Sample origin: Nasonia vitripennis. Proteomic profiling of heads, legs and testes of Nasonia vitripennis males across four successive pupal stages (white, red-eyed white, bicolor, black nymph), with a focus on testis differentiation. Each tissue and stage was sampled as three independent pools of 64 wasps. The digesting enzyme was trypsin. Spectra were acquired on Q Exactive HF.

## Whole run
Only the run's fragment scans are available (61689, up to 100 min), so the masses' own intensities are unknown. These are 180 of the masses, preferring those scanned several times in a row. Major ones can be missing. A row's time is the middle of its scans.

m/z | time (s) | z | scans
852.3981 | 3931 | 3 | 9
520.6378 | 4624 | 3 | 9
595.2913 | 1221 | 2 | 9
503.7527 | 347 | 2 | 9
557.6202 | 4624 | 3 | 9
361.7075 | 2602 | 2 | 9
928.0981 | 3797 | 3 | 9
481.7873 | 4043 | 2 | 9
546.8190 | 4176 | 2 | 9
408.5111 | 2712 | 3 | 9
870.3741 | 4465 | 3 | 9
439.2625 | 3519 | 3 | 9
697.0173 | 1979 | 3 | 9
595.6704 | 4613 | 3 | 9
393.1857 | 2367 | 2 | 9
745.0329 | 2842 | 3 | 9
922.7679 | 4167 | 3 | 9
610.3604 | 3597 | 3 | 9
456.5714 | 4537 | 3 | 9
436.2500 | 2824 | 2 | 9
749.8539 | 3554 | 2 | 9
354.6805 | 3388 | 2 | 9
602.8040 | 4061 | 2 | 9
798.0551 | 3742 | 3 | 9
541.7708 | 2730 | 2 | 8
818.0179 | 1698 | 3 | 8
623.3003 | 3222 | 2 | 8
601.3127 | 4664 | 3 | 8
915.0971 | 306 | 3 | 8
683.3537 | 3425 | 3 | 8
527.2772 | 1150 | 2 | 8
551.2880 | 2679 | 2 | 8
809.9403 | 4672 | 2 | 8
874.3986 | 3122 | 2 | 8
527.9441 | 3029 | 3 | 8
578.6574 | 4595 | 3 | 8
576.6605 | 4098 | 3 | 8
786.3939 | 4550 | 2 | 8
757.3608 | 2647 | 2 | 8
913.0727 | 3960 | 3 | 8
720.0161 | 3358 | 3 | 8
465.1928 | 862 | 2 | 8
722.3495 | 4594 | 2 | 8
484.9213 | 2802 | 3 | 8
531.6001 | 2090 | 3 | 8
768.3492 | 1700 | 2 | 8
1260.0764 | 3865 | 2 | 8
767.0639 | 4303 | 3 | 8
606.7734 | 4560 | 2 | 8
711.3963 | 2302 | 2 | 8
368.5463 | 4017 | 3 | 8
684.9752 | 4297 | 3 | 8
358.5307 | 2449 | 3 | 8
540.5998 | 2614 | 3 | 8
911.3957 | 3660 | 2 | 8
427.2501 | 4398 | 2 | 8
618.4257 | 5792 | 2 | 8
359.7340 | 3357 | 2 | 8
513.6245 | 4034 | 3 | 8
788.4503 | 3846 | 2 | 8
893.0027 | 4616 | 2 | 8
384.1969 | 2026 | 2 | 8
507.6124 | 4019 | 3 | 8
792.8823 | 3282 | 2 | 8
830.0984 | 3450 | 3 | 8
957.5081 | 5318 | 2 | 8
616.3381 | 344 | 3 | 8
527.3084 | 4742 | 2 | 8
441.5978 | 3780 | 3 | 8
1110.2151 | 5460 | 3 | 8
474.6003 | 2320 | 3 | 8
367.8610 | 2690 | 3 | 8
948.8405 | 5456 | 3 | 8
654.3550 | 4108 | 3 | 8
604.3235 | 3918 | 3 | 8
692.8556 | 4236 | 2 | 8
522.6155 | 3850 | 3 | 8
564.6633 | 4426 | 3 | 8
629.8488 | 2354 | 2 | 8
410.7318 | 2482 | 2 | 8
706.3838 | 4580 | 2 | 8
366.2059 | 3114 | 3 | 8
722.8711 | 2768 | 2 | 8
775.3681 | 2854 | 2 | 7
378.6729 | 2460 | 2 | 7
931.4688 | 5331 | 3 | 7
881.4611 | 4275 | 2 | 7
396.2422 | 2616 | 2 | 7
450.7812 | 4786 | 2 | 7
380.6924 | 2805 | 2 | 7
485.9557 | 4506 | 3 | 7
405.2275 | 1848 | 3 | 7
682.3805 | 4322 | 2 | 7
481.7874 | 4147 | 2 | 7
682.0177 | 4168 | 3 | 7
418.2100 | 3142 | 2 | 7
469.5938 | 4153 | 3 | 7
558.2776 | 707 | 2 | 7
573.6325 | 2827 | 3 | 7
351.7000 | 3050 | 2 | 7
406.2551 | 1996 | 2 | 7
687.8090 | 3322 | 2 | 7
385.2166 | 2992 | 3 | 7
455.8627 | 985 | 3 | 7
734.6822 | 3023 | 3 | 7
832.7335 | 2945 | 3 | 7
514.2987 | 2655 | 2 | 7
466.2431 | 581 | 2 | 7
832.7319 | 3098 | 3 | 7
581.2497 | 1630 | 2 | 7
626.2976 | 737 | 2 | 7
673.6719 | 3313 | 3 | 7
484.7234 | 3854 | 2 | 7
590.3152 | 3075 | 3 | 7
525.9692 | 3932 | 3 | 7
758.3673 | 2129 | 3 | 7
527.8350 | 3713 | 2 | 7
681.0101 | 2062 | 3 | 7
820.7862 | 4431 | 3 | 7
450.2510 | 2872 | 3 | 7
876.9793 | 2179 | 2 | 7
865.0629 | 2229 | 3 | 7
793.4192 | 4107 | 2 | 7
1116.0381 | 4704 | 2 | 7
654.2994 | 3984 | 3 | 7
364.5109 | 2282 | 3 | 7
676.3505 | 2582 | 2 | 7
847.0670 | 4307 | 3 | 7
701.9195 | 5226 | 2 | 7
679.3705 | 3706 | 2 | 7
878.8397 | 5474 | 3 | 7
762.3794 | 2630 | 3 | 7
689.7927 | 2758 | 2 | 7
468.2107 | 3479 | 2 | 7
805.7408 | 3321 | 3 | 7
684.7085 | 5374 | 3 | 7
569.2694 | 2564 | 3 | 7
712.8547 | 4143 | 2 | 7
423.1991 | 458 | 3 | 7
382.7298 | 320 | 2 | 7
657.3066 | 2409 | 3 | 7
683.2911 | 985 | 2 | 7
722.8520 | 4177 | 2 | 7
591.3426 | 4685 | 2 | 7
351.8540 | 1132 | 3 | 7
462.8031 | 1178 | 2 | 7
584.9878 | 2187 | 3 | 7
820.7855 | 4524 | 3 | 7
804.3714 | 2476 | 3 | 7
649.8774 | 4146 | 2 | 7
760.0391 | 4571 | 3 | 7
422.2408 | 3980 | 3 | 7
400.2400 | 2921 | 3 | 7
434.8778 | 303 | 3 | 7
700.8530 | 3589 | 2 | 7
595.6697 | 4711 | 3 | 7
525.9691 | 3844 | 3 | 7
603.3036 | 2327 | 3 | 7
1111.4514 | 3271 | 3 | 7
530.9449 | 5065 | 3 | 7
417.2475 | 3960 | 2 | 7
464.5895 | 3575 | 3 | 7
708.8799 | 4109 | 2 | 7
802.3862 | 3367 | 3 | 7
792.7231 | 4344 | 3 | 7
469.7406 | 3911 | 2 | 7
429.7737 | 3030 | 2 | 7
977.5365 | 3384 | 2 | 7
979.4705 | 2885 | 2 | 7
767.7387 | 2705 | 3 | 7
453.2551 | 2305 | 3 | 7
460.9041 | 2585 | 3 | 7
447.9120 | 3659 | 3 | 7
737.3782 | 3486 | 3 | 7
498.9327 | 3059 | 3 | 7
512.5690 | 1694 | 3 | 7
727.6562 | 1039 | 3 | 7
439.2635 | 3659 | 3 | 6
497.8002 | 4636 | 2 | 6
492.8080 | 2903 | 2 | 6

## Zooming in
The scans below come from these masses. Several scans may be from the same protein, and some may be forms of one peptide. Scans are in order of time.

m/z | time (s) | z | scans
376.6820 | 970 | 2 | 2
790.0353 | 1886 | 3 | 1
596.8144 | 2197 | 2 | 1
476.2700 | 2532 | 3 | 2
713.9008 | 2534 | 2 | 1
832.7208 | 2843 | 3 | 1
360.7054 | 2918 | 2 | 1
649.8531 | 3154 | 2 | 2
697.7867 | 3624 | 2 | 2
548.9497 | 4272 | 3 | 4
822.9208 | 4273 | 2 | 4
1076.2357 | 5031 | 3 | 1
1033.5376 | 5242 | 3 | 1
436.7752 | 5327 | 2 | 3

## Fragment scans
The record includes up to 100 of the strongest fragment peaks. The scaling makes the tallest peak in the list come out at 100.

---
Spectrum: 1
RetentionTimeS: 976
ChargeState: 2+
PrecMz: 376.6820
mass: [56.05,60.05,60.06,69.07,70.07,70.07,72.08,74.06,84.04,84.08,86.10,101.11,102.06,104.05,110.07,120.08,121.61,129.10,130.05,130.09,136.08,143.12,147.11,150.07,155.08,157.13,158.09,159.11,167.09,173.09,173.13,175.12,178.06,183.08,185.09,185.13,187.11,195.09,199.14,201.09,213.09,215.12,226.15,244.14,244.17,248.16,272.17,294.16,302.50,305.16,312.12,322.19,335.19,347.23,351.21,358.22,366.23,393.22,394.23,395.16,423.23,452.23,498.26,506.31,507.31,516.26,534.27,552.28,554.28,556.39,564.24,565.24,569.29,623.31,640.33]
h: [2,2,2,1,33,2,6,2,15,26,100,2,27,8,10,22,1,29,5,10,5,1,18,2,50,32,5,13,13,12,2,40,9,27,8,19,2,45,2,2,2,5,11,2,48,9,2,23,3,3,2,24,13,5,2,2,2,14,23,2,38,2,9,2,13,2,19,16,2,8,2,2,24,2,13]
Assignments:
- 129.10: y1-H2O
- 102.06: a1
- 183.08: b2-H2O
- 84.08: immonium K-NH3
- 120.08: immonium F
- 534.27: y6-H2O
- 147.11: y1
- 552.28: y6
- 84.04: immonium E-H2O
- 173.09: a2
- 130.09: y1-NH3
- 201.09: b2
- 101.11: immonium K
- 187.11: y2-NH3
- 623.31: y7
- 351.21: y3
- 60.05: immonium S
Match: EAGGSFGK (probable, 95%)
Protein: Regulatory protein zeste (A0A7M7TA91)
Likely interfering peptide: LAAYSTK (2+), giving b2 185.13, y2 248.16, y3 335.19, y4 498.26, y5 569.29, y6 640.33

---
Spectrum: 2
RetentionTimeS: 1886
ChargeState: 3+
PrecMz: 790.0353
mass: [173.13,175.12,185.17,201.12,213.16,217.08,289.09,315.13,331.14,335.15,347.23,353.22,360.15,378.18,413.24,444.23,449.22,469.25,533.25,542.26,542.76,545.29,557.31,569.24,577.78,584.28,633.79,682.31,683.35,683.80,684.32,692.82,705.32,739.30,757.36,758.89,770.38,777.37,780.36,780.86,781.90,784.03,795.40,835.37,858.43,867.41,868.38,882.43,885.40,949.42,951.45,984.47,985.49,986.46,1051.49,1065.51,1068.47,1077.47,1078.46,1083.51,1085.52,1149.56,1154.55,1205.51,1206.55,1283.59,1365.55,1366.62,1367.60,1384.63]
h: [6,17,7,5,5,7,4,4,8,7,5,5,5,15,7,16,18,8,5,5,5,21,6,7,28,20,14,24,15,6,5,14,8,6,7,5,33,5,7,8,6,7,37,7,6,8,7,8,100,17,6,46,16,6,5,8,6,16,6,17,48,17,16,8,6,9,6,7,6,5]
Assignments:
- 885.40: y8
- 1085.52: y10
- 984.47: y9
- 795.40: b7
- 770.38: y7
- 577.78: b11^2
- 682.31: b6
- 584.28: y5
- 1083.51: b10
- 1154.55: b11
- 683.35: y6
- 692.82: b13^2
- 633.79: b12-NH3^2
- 1283.59: b12
- 469.25: y4
- 867.41: y8-H2O
- 882.43: b8
- 1065.51: b10-H2O
- 1366.62: b13-H2O
- 784.03: precursor-H2O^3
- 868.38: y8-NH3
- 217.08: b2
- 835.37: y16-NH3^2
- 1367.60: b13-NH3
- 951.45: b9-H2O
- 542.76: b10^2 iso1
- 684.32: b13-NH3^2
- 201.12: y2-NH3
- 1384.63: b13
- 360.15: internal-SSNA
- 533.25: b10-H2O^2
- 542.26: b10^2
- 315.13: internal-NAE
Match: SETNHIISSNAETVDSVDNHAK (secure, 99%)
Protein: Centrosome-associated zinc finger protein CP190 (A0A7M7QM03)

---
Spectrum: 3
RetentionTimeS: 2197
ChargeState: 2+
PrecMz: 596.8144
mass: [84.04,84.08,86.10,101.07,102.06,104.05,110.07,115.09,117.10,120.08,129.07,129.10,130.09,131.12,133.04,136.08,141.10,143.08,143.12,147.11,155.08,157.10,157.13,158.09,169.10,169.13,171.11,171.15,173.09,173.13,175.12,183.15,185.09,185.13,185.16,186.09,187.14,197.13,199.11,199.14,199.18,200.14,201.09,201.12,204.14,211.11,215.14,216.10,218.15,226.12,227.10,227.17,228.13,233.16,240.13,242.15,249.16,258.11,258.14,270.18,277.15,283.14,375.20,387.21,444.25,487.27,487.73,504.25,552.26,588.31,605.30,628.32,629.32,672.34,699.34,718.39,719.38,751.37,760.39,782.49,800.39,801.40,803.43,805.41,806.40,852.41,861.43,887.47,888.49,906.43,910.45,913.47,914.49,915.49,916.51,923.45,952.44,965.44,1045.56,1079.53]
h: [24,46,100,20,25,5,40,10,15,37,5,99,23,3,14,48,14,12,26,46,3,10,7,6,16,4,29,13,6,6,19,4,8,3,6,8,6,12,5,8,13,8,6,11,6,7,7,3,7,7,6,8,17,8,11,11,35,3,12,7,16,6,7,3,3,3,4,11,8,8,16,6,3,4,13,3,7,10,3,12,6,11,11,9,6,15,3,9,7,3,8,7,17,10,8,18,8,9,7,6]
Assignments:
- 86.10: immonium L/I
- 129.10: y1-H2O
- 136.08: immonium Y
- 84.08: immonium K-NH3
- 147.11: y1
- 171.11: b2
- 143.12: a2
- 130.09: y1-NH3
- 923.45: y9
- 228.13: internal-GVA
- 852.41: y8
- 801.40: b8-NH3
- 751.37: y7
- 588.31: y6
- 719.38: b7
- 270.18: b3
- 375.20: y4
- 1079.53: y11
- 204.14: y2
- 906.43: y9-NH3
Match: IGVATYNVNGGK (probable, 90%)
Protein: phosphoinositide 5-phosphatase (A0A7M7QGG0)

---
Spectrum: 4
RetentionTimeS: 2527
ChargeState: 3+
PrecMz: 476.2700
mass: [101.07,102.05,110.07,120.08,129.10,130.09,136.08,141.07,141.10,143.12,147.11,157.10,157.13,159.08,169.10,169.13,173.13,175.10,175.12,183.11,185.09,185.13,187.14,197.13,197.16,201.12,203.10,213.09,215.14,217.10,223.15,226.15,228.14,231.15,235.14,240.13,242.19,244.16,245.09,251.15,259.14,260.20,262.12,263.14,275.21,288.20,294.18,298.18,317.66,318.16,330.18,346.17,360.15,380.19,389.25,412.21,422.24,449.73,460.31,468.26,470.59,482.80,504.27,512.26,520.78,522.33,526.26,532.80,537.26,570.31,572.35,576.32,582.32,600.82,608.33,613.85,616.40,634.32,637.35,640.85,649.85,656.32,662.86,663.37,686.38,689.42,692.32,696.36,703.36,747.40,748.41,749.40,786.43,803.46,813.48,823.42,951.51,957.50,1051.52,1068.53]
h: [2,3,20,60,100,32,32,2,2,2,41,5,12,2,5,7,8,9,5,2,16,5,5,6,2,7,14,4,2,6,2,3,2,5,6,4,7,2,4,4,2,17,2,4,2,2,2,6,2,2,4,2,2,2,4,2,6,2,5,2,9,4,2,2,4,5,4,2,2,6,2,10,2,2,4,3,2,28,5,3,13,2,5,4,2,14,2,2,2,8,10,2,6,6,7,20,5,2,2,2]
Assignments:
- 129.10: y1-H2O
- 120.08: immonium F
- 147.11: y1
- 136.08: immonium Y
- 130.09: y1-NH3
- 823.42: y7
- 260.20: y2
- 649.85: y11^2
- 576.32: y10^2
- 470.59: precursor-NH3^3
- 242.19: y2-H2O
- 637.35: y5
- 951.51: y8
- 522.33: y4
- 526.26: b9-NH3^2
- 102.05: immonium E
- 640.85: b11^2
- 1068.53: b9
- 1051.52: b9-NH3
- 259.14: b2-NH3
- 532.80: y9^2
- 294.18: b5-NH3^2
- 412.21: y7^2
- 346.17: b3-NH3
Match: KFSLKGEDYVLK (secure, 99%)
Protein: Peptidase A1 domain-containing protein (100114169, A0A7M7G1X4)

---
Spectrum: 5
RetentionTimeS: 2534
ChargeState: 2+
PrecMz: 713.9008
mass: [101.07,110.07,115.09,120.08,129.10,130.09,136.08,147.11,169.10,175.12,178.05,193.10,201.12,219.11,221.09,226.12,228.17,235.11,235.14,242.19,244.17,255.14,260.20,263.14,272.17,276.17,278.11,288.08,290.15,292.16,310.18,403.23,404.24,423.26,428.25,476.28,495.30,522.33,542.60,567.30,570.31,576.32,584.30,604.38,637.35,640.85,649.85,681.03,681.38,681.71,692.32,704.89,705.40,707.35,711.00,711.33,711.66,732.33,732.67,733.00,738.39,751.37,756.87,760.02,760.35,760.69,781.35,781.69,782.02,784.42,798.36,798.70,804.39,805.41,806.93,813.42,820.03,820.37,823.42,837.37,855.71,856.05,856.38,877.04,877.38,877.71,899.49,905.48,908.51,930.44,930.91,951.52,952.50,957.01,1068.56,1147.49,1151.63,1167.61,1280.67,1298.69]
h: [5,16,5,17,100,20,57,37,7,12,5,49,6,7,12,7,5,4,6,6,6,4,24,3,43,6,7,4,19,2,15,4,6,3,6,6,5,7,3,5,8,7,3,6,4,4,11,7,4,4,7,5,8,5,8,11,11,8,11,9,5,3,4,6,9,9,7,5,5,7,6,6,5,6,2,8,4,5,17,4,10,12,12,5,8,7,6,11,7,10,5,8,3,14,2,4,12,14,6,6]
The same neutral mass as scan 4, in a different charge state and at about the same time. Shared peaks include scan 4's y1, y2, y4, y5, y7, y8, y10^2 and y11^2.
Assignments:
- 129.10: y1-H2O
- 136.08: immonium Y
- 147.11: y1
- 260.20: y2
- 130.09: y1-NH3
- 120.08: immonium F
- 823.42: y7
- 1167.61: b10
- 1151.63: y10
- 649.85: y11^2
- 905.48: b8
- 951.52: y8
- 522.33: y4
- 576.32: y10^2
- 428.25: internal-LKGE
- 604.38: b5
- 805.41: y7-H2O
- 476.28: b4
- 242.19: y2-H2O
- 1280.67: b11
- 1298.69: y11
- 276.17: b2
- 704.89: precursor-H2O^2
- 637.35: y5
- 640.85: b11^2
- 584.30: b10^2
Match: KFSLKGEDYVLK (secure, 99%)
Protein: Peptidase A1 domain-containing protein (100114169, A0A7M7G1X4)

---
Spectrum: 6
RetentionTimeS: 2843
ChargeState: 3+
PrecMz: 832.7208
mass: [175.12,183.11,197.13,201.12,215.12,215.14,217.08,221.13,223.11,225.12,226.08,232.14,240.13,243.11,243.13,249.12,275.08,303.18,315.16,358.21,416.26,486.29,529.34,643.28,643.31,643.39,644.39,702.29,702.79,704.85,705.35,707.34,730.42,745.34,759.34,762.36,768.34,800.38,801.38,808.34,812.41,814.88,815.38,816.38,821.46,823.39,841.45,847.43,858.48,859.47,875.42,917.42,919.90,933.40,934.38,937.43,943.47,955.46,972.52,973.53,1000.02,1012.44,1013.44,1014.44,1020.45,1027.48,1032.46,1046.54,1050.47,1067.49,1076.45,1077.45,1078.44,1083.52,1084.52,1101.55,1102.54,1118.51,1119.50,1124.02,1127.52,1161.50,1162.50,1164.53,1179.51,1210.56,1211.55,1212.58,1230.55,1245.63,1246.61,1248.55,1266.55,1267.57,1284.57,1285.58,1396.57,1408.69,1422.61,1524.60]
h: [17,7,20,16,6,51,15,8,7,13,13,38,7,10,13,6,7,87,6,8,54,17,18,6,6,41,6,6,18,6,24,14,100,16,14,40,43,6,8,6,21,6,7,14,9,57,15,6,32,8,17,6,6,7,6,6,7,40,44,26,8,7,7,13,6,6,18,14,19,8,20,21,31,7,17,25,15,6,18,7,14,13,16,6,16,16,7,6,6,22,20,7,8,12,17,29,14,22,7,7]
Assignments:
- 730.42: y7
- 303.18: y3
- 416.26: y4
- 215.14: a2
- 972.52: y9
- 643.39: y6
- 232.14: y2
- 858.48: y8
- 1101.55: y10
- 1050.47: b9
- 529.34: y5
- 1032.46: b9-H2O
- 175.12: y1
- 1084.52: y10-NH3
- 1179.51: b10
- 1162.50: b10-NH3
- 217.08: internal-TD
- 841.45: y8-NH3
- 1127.52: y20^2
- 816.38: b7-H2O
- 243.13: b2
- 1161.50: b21^2
- 225.12: b2-H2O
- 243.11: internal-NQ
- 1266.55: b11
- 1124.02: b20-H2O^2
- 1524.60: b13
- 1248.55: b11-H2O
- 215.12: y2-NH3
- 315.16: internal-SNL
- 1212.58: y11-H2O
- 1118.51: y20-H2O^2
Match: EIDSFKNTDESEENQSNLIAGR (secure, 99%)
Protein: phosphoinositide 5-phosphatase (A0A7M7QGG0)

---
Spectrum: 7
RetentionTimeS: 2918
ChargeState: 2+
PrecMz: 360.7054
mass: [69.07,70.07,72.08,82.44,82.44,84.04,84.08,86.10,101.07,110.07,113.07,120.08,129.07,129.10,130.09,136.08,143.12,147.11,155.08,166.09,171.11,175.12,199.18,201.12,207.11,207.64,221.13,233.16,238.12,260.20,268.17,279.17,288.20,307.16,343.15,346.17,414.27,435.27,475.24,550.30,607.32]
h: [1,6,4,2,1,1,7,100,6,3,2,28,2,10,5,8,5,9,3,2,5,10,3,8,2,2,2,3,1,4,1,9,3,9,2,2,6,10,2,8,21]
Assignments:
- 86.10: immonium L/I
- 120.08: immonium F
- 607.32: y6
- 129.10: y1-H2O
- 147.11: y1
- 201.12: y2-NH3
- 550.30: y5
- 84.08: immonium K-NH3
- 171.11: b2
- 130.09: y1-NH3
- 143.12: a2
Match: IGFANAK (probable, 85%); or another sequence or form (outside chance, 15%)
Protein: Peptidase A1 domain-containing protein (100114169, A0A7M7G1X4)

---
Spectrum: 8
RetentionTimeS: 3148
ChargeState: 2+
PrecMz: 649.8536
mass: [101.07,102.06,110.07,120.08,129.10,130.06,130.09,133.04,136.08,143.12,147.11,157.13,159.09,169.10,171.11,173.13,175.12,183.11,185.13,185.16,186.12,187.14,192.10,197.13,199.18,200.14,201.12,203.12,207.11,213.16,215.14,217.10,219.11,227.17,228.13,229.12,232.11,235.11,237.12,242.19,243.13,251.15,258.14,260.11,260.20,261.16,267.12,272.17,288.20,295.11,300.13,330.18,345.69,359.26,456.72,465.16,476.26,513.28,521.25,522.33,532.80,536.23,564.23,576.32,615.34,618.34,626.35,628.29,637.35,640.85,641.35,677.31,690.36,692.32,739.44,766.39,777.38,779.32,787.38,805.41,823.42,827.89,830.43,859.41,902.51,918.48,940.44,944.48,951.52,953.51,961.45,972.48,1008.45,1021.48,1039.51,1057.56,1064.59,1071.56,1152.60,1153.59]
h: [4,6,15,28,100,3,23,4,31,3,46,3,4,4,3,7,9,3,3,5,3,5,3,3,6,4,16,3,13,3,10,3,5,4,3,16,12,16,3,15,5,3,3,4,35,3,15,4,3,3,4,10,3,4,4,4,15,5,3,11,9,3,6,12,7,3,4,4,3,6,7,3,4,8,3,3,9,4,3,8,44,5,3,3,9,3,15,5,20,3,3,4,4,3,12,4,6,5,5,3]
Compared with scan 5, this peptide measures about 128.09 Da lighter. Shared peaks include scan 5's y1, y2, y4, y5, y7, y8 and y10^2. Moved by the same mass: that scan's b8 to 777.38 (b7 here), b10 to 1039.51 (b9 here), b11 to 1152.60 (b10 here).
Assignments:
- 129.10: y1-H2O
- 147.11: y1
- 823.42: y7
- 260.20: y2
- 136.08: immonium Y
- 120.08: immonium F
- 130.09: y1-NH3
- 951.52: y8
- 235.11: b2
- 201.12: internal-SL
- 242.19: y2-H2O
- 940.44: b8
- 476.26: y8^2
- 207.11: a2
- 1039.51: b9
- 576.32: y10^2
- 522.33: y4
- 330.18: b3-H2O
- 777.38: b7
- 532.80: y9^2
- 805.41: y7-H2O
- 641.35: precursor-H2O^2 iso1
- 173.13: internal-SL-CO
- 640.85: precursor-H2O^2
- 102.06: immonium E
- 1064.59: y9
- 185.16: internal-VL-CO
- 1152.60: b10
- 465.16: internal-GEDY
- 359.26: y3
- 183.11: internal-SL-H2O
- 217.10: b2-H2O
- 637.35: y5
- 766.39: y6
- 186.12: internal-KG
- 213.16: internal-VL
Match: FSLKGEDYVLK (secure, 99%)
Protein: Peptidase A1 domain-containing protein (100114169, A0A7M7G1X4)

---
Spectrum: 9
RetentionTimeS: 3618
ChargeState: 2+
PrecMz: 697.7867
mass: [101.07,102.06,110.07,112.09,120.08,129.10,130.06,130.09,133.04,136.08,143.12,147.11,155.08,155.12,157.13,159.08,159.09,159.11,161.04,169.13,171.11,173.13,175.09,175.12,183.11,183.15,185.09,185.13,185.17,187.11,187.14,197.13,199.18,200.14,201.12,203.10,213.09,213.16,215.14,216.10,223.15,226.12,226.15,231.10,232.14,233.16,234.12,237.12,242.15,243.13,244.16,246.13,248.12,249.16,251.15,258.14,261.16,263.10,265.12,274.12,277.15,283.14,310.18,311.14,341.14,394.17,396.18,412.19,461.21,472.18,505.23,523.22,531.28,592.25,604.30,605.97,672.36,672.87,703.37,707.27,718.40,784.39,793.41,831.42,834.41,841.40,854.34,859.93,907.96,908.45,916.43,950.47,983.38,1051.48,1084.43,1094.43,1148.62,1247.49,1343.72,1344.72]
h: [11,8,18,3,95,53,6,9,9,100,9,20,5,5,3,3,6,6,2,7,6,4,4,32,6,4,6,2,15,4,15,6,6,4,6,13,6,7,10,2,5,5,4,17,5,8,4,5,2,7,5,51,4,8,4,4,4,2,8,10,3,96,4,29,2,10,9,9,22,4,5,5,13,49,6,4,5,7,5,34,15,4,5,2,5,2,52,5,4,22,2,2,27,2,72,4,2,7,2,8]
Assignments:
- 136.08: immonium Y
- 283.14: a2
- 120.08: immonium F
- 1084.43: y9
- 854.34: y7
- 592.25: y5
- 707.27: y6
- 175.12: y1
- 311.14: b2
- 983.38: y8
- 461.21: y4
- 231.10: internal-TE
- 203.10: internal-TE-CO
- 394.17: b3-H2O
- 412.19: b3
- 102.06: immonium E
- 265.12: internal-YT
- 1247.49: y10
- 213.09: internal-TE-H2O
- 523.22: b4-H2O
- 237.12: internal-YT-CO
- 112.09: immonium R-NH3
- 263.10: internal-FD
Match: FYTEFDMGNDR (secure, 99%)
Protein: Peptidase A1 domain-containing protein (100114169, A0A7M7G1X4)

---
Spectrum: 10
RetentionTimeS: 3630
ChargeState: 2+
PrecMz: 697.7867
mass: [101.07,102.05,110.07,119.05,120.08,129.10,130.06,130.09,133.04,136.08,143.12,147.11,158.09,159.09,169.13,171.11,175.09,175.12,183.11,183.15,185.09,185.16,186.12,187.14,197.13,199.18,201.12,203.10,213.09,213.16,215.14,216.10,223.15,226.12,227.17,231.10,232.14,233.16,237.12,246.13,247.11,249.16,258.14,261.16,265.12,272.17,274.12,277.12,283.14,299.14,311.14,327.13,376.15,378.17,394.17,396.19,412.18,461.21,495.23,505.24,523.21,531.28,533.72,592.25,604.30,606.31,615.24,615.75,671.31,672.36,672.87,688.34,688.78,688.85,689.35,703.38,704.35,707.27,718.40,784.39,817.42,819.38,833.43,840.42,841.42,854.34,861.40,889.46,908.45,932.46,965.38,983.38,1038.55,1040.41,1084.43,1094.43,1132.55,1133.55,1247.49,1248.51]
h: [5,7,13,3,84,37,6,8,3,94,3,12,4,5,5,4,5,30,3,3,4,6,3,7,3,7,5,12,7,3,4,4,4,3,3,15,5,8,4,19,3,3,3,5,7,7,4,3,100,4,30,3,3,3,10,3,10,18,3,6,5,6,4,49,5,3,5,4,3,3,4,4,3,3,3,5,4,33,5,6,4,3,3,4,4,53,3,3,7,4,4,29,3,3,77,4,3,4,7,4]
The same precursor as scan 9 and at about the same time. Shared peaks include that scan's y1, y4, y5, y6, y7, y8, y9 and y10.
Assignments:
- 283.14: a2
- 136.08: immonium Y
- 120.08: immonium F
- 1084.43: y9
- 854.34: y7
- 592.25: y5
- 707.27: y6
- 311.14: b2
- 175.12: y1
- 983.38: y8
- 461.21: y4
- 231.10: internal-TE
- 203.10: internal-TE-CO
- 412.18: b3
- 394.17: b3-H2O
- 1247.49: y10
- 102.05: immonium E
- 265.12: internal-YT
- 213.09: internal-TE-H2O
- 523.21: b4-H2O
- 965.38: y8-H2O
- 158.09: y1-NH3
- 237.12: internal-YT-CO
- 533.72: y9-H2O^2
- 247.11: internal-YT-H2O
- 277.12: internal-EF
- 688.78: precursor-H2O^2
- 378.17: internal-TEF
Match: FYTEFDMGNDR (secure, 99%)
Protein: Peptidase A1 domain-containing protein (100114169, A0A7M7G1X4)

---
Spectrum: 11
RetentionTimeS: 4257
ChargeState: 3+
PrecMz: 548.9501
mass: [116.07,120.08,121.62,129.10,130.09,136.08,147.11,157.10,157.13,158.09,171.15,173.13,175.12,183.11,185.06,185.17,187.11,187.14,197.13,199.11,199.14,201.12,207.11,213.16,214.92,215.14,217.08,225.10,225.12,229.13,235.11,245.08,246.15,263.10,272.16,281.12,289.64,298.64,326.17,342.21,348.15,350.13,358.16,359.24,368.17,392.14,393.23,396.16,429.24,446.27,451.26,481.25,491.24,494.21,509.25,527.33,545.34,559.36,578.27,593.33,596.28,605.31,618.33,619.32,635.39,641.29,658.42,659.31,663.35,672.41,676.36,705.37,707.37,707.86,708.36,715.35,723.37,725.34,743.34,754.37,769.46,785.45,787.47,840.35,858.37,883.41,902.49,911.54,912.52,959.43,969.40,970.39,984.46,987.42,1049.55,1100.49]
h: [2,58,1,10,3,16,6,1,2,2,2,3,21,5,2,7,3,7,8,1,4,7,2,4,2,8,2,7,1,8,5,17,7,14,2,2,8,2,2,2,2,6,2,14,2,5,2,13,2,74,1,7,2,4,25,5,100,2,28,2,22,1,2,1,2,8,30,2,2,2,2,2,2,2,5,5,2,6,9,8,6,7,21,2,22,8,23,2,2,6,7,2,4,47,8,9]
Assignments:
- 545.34: y5
- 446.27: y4
- 120.08: immonium F
- 987.42: b9
- 658.42: y6
- 578.27: b6-H2O
- 509.25: b5
- 902.49: y8
- 596.28: b6
- 858.37: b8
- 787.47: y7
- 175.12: y1
- 245.08: internal-DE
- 359.24: y3
- 263.10: internal-FD
- 396.16: b4
- 743.34: b7
- 1100.49: b10
- 1049.55: y9
- 289.64: b6-H2O^2
- 229.13: y2-NH3
- 225.10: b2
- 481.25: a5
- 201.12: internal-LS
- 969.40: b9-H2O
- 246.15: y2
- 185.17: internal-IV-CO
- 725.34: b7-H2O
- 350.13: internal-SFD
- 769.46: y7-H2O
- 183.11: internal-LS-H2O
- 527.33: y5-H2O
- 235.11: internal-SF
- 392.14: internal-FDE
- 715.35: a7
- 213.16: internal-IV
- 494.21: b9^2
- 173.13: internal-LS-CO
- 187.11: internal-VS
- 207.11: internal-SF-CO
- 970.39: b9-NH3
- 298.64: b6^2
- 158.09: y1-NH3
- 491.24: b5-H2O
- 217.08: internal-DE-CO
- 342.21: y3-NH3
- 840.35: b8-H2O
- 358.16: internal-DEI
- 429.24: y4-NH3
- 272.16: internal-SIA
Match: HSGNLSFDEIVSIAR (secure, 99%)
Protein: Large ribosomal subunit protein uL11 (100117287, A0A7M7GFI7)

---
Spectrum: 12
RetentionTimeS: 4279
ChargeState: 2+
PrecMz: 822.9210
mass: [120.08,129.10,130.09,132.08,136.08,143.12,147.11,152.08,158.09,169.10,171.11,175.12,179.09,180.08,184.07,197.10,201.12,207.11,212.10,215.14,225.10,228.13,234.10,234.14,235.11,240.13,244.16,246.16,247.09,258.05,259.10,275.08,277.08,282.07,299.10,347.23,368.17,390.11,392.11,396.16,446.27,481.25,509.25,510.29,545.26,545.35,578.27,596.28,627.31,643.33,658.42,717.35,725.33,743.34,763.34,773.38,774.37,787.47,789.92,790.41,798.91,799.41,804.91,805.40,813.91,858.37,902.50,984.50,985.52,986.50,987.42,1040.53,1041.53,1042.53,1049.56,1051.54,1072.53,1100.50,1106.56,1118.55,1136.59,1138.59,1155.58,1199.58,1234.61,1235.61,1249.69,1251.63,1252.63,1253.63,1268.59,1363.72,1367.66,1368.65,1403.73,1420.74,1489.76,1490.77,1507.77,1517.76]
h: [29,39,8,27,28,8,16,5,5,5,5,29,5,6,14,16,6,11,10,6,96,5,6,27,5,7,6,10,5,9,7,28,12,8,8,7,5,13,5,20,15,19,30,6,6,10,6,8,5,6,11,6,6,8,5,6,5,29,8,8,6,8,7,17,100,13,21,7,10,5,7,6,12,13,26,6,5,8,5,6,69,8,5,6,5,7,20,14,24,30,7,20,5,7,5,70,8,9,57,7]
The same neutral mass as scan 11, in a different charge state and at about the same time. The peaks in common include that scan's b10, y1, y2, y4, y6, y7, y8 and y9.
Assignments:
- 813.91: precursor-H2O^2
- 225.10: b2
- 1420.74: y13
- 1136.59: y10
- 1507.77: y14
- 509.25: b5
- 120.08: immonium F
- 787.47: y7
- 175.12: y1
- 1049.56: y9
- 902.50: y8
- 1363.72: y12
- 396.16: b4
- 1249.69: y11
- 481.25: a5
- 197.10: a2
- 446.27: y4
- 858.37: b8
- 207.11: internal-SF-CO
- 658.42: y6
- 246.16: y2
- 1490.77: y14-H2O iso1
- 596.28: b6
- 1489.76: y14-H2O
- 743.34: b7
- 1100.50: b10
- 987.42: b9
- 259.10: internal-SGN
- 1268.59: b12-H2O
- 725.33: b7-H2O
- 201.12: internal-LS
- 578.27: b6-H2O
- 368.17: a4
- 235.11: internal-SF
- 228.13: internal-NL
- 158.09: y1-NH3
Match: HSGNLSFDEIVSIAR (secure, 99%)
Protein: Large ribosomal subunit protein uL11 (100117287, A0A7M7GFI7)

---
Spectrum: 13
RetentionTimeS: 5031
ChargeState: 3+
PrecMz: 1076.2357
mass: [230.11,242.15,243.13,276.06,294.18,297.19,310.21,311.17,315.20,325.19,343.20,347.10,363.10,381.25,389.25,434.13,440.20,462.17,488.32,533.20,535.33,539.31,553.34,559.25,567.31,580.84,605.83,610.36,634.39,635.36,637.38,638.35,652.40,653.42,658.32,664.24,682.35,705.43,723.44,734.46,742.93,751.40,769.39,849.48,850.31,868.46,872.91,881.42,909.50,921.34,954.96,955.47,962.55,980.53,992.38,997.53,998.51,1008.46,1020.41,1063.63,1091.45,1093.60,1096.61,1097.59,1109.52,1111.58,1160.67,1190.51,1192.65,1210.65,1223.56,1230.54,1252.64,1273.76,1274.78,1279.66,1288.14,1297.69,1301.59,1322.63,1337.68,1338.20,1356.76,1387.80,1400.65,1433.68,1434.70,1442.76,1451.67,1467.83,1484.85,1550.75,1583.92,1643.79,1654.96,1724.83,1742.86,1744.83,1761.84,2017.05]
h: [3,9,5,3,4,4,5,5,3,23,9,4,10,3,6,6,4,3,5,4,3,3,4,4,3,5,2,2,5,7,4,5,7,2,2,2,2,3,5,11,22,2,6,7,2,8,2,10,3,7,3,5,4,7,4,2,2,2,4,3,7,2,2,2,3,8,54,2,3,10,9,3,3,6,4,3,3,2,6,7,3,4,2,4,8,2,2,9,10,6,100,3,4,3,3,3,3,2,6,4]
Assignments:
- 1484.85: y14
- 1160.67: y11
- 325.19: b4-H2O
- 742.93: y14^2
- 734.46: y7
- 363.10: internal-SC(+57.02)D
- 1210.65: b13
- 1442.76: y28^2
- 242.15: b3
- 343.20: b4
- 1111.58: b12
- 849.48: y8
- 652.40: b7
- 980.53: b11
- 389.25: y4
- 434.13: internal-SC(+57.02)DA
- 1467.83: y14-NH3
- 1273.76: y12
- 634.39: b7-H2O
- 580.84: y11^2
- 723.44: b8
- 311.17: internal-VPN
- 488.32: y5
- 310.21: internal-PIV
- 553.34: b6
- 2017.05: y19
- 347.10: internal-C(+57.02)DA
- 1387.80: y13
- 637.38: y12^2
- 1583.92: y15
- 567.31: internal-PIVAGE
- 276.06: internal-C(+57.02)D
- 230.11: internal-GAT
- 909.50: b10
- 1288.14: y25^2
- 462.17: internal-VSC(+57.02)D
- 1742.86: b18
- 1654.96: y16
- 1192.65: b13-H2O
- 705.43: b8-H2O
- 1643.79: b17
- 1337.68: y26^2
- 1063.63: y10
- 1252.64: y24^2
- 1279.66: b14-H2O
- 315.20: y3-NH3
- 1724.83: b18-H2O
- 535.33: b6-H2O
- 381.25: internal-PIVA
- 1297.69: b14
Match: IGATPIVAGEAMVSC(+57.02)DAVPNLPTIDFVVGGKK (secure, 99%)
Protein: Peptidase A1 domain-containing protein (100114169, A0A7M7G1X4)
Likely interfering peptide: ELFPNVEVNTDEEPMLFK (2+), giving y2 294.18, y5 635.36, y8 1008.46, y9 1109.52, y10 1223.56, y11 1322.63, y12 1451.67, y13 1550.75, y15 1761.84

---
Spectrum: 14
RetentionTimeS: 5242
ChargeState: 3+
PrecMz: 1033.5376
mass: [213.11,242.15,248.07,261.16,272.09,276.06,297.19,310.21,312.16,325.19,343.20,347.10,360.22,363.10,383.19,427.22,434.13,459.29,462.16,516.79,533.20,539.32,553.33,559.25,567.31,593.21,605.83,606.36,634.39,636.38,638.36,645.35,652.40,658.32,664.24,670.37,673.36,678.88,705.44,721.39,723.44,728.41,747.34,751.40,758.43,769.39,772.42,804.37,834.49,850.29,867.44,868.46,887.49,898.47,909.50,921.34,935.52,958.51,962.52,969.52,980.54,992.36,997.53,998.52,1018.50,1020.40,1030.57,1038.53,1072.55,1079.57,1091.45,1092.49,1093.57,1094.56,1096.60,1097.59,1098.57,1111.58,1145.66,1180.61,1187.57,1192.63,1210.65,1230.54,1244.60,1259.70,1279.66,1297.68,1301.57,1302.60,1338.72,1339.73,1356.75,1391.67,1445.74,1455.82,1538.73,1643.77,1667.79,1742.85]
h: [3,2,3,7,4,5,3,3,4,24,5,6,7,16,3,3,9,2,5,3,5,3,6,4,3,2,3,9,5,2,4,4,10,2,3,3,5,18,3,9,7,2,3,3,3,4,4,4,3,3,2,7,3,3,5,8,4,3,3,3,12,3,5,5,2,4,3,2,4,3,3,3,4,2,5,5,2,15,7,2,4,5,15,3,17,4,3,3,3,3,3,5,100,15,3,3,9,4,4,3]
Against scan 13, the neutral mass is about 128.09 Da lighter. The peaks in common include that scan's b8, b10, b11, b12, b13, b14, b17 and b18. Moved by the same mass: scan 13's y4 to 261.16 (y3 here), y5 to 360.22 (y4 here), y7 to 606.36 (y6 here), y8 to 721.39 (y7 here), y10 to 935.52 (y9 here).
Assignments:
- 1356.75: y13
- 325.19: b4-H2O
- 678.88: y13^2
- 363.10: internal-SC(+57.02)D
- 1111.58: b12
- 1210.65: b13
- 980.54: b11
- 652.40: b7
- 606.36: y6
- 721.39: y7
- 434.13: internal-SC(+57.02)DA
- 1145.66: y11
- 723.44: b8
- 261.16: y3
- 360.22: y4
- 553.33: b6
- 347.10: internal-C(+57.02)DA
- 634.39: b7-H2O
- 1192.63: b13-H2O
- 276.06: internal-C(+57.02)D
- 909.50: b10
- 343.20: b4
- 1339.73: y13-NH3
- 673.36: internal-PTIDFV
- 462.16: internal-VSC(+57.02)D
- 1093.57: b12-H2O
- 1643.77: b17
- 935.52: y9
- 1259.70: y12
- 1742.85: b18
- 427.22: internal-PTID
- 1297.68: b14
- 1279.66: b14-H2O
- 383.19: internal-DAVP
- 516.79: y10^2
- 310.21: internal-PIV
- 1455.82: y14
- 248.07: internal-SC(+57.02)
- 567.31: internal-PIVAGE
- 670.37: y13-NH3^2
- 242.15: b3
- 459.29: y5
- 728.41: y14^2
Match: IGATPIVAGEAMVSC(+57.02)DAVPNLPTIDFVVGGK (secure, 99%)
Protein: Peptidase A1 domain-containing protein (100114169, A0A7M7G1X4)
Likely interfering peptide: ESLAEFFGDNAELNWVAR (2+), giving y5 645.35, y6 758.43, y8 958.51, y9 1072.55, y10 1187.57, y11 1244.60, y12 1391.67, y13 1538.73, y14 1667.79

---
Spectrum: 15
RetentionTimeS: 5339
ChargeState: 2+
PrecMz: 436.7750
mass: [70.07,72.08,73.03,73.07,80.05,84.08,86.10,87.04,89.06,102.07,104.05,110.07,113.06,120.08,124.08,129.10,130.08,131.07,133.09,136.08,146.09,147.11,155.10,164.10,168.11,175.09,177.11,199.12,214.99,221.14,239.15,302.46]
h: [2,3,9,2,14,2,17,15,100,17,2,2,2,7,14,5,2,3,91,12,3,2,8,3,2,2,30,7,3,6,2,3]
Assignments: nothing assigned
Match: not identified

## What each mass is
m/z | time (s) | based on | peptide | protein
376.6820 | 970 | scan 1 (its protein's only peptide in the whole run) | EAGGSFGK | Regulatory protein zeste (A0A7M7TA91) (rests on one peptide)
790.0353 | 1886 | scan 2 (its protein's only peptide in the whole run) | SETNHIISSNAETVDSVDNHAK | Centrosome-associated zinc finger protein CP190 (A0A7M7QM03) (rests on one peptide)
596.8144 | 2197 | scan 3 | IGVATYNVNGGK | phosphoinositide 5-phosphatase (A0A7M7QGG0)
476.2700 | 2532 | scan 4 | KFSLKGEDYVLK | Peptidase A1 domain-containing protein (A0A7M7G1X4)
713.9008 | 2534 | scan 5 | KFSLKGEDYVLK | Peptidase A1 domain-containing protein (A0A7M7G1X4)
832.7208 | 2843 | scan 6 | EIDSFKNTDESEENQSNLIAGR | phosphoinositide 5-phosphatase (A0A7M7QGG0)
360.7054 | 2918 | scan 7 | IGFANAK | Peptidase A1 domain-containing protein (A0A7M7G1X4)
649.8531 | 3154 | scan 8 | FSLKGEDYVLK | Peptidase A1 domain-containing protein (A0A7M7G1X4)
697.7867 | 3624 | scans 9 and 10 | FYTEFDMGNDR | Peptidase A1 domain-containing protein (A0A7M7G1X4)
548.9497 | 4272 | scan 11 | HSGNLSFDEIVSIAR | Large ribosomal subunit protein uL11 (A0A7M7GFI7)
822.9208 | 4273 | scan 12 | HSGNLSFDEIVSIAR | Large ribosomal subunit protein uL11 (A0A7M7GFI7)
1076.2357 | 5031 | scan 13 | IGATPIVAGEAMVSC(+57.02)DAVPNLPTIDFVVGGKK | Peptidase A1 domain-containing protein (A0A7M7G1X4)
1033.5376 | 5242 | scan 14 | IGATPIVAGEAMVSC(+57.02)DAVPNLPTIDFVVGGK | Peptidase A1 domain-containing protein (A0A7M7G1X4)
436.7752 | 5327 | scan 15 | not assigned | -

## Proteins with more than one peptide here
- Scans 3 and 6: 2 peptides of phosphoinositide 5-phosphatase (A0A7M7QGG0). These scans cover residues 535-546 and 964-985 of its 1113 residues.
- Scans 4, 5, 7, 8, 9, 10, 13 and 14: 6 peptides of Peptidase A1 domain-containing protein (100114169, A0A7M7G1X4). These scans cover residues 289-331 and 367-384 of its 384 residues.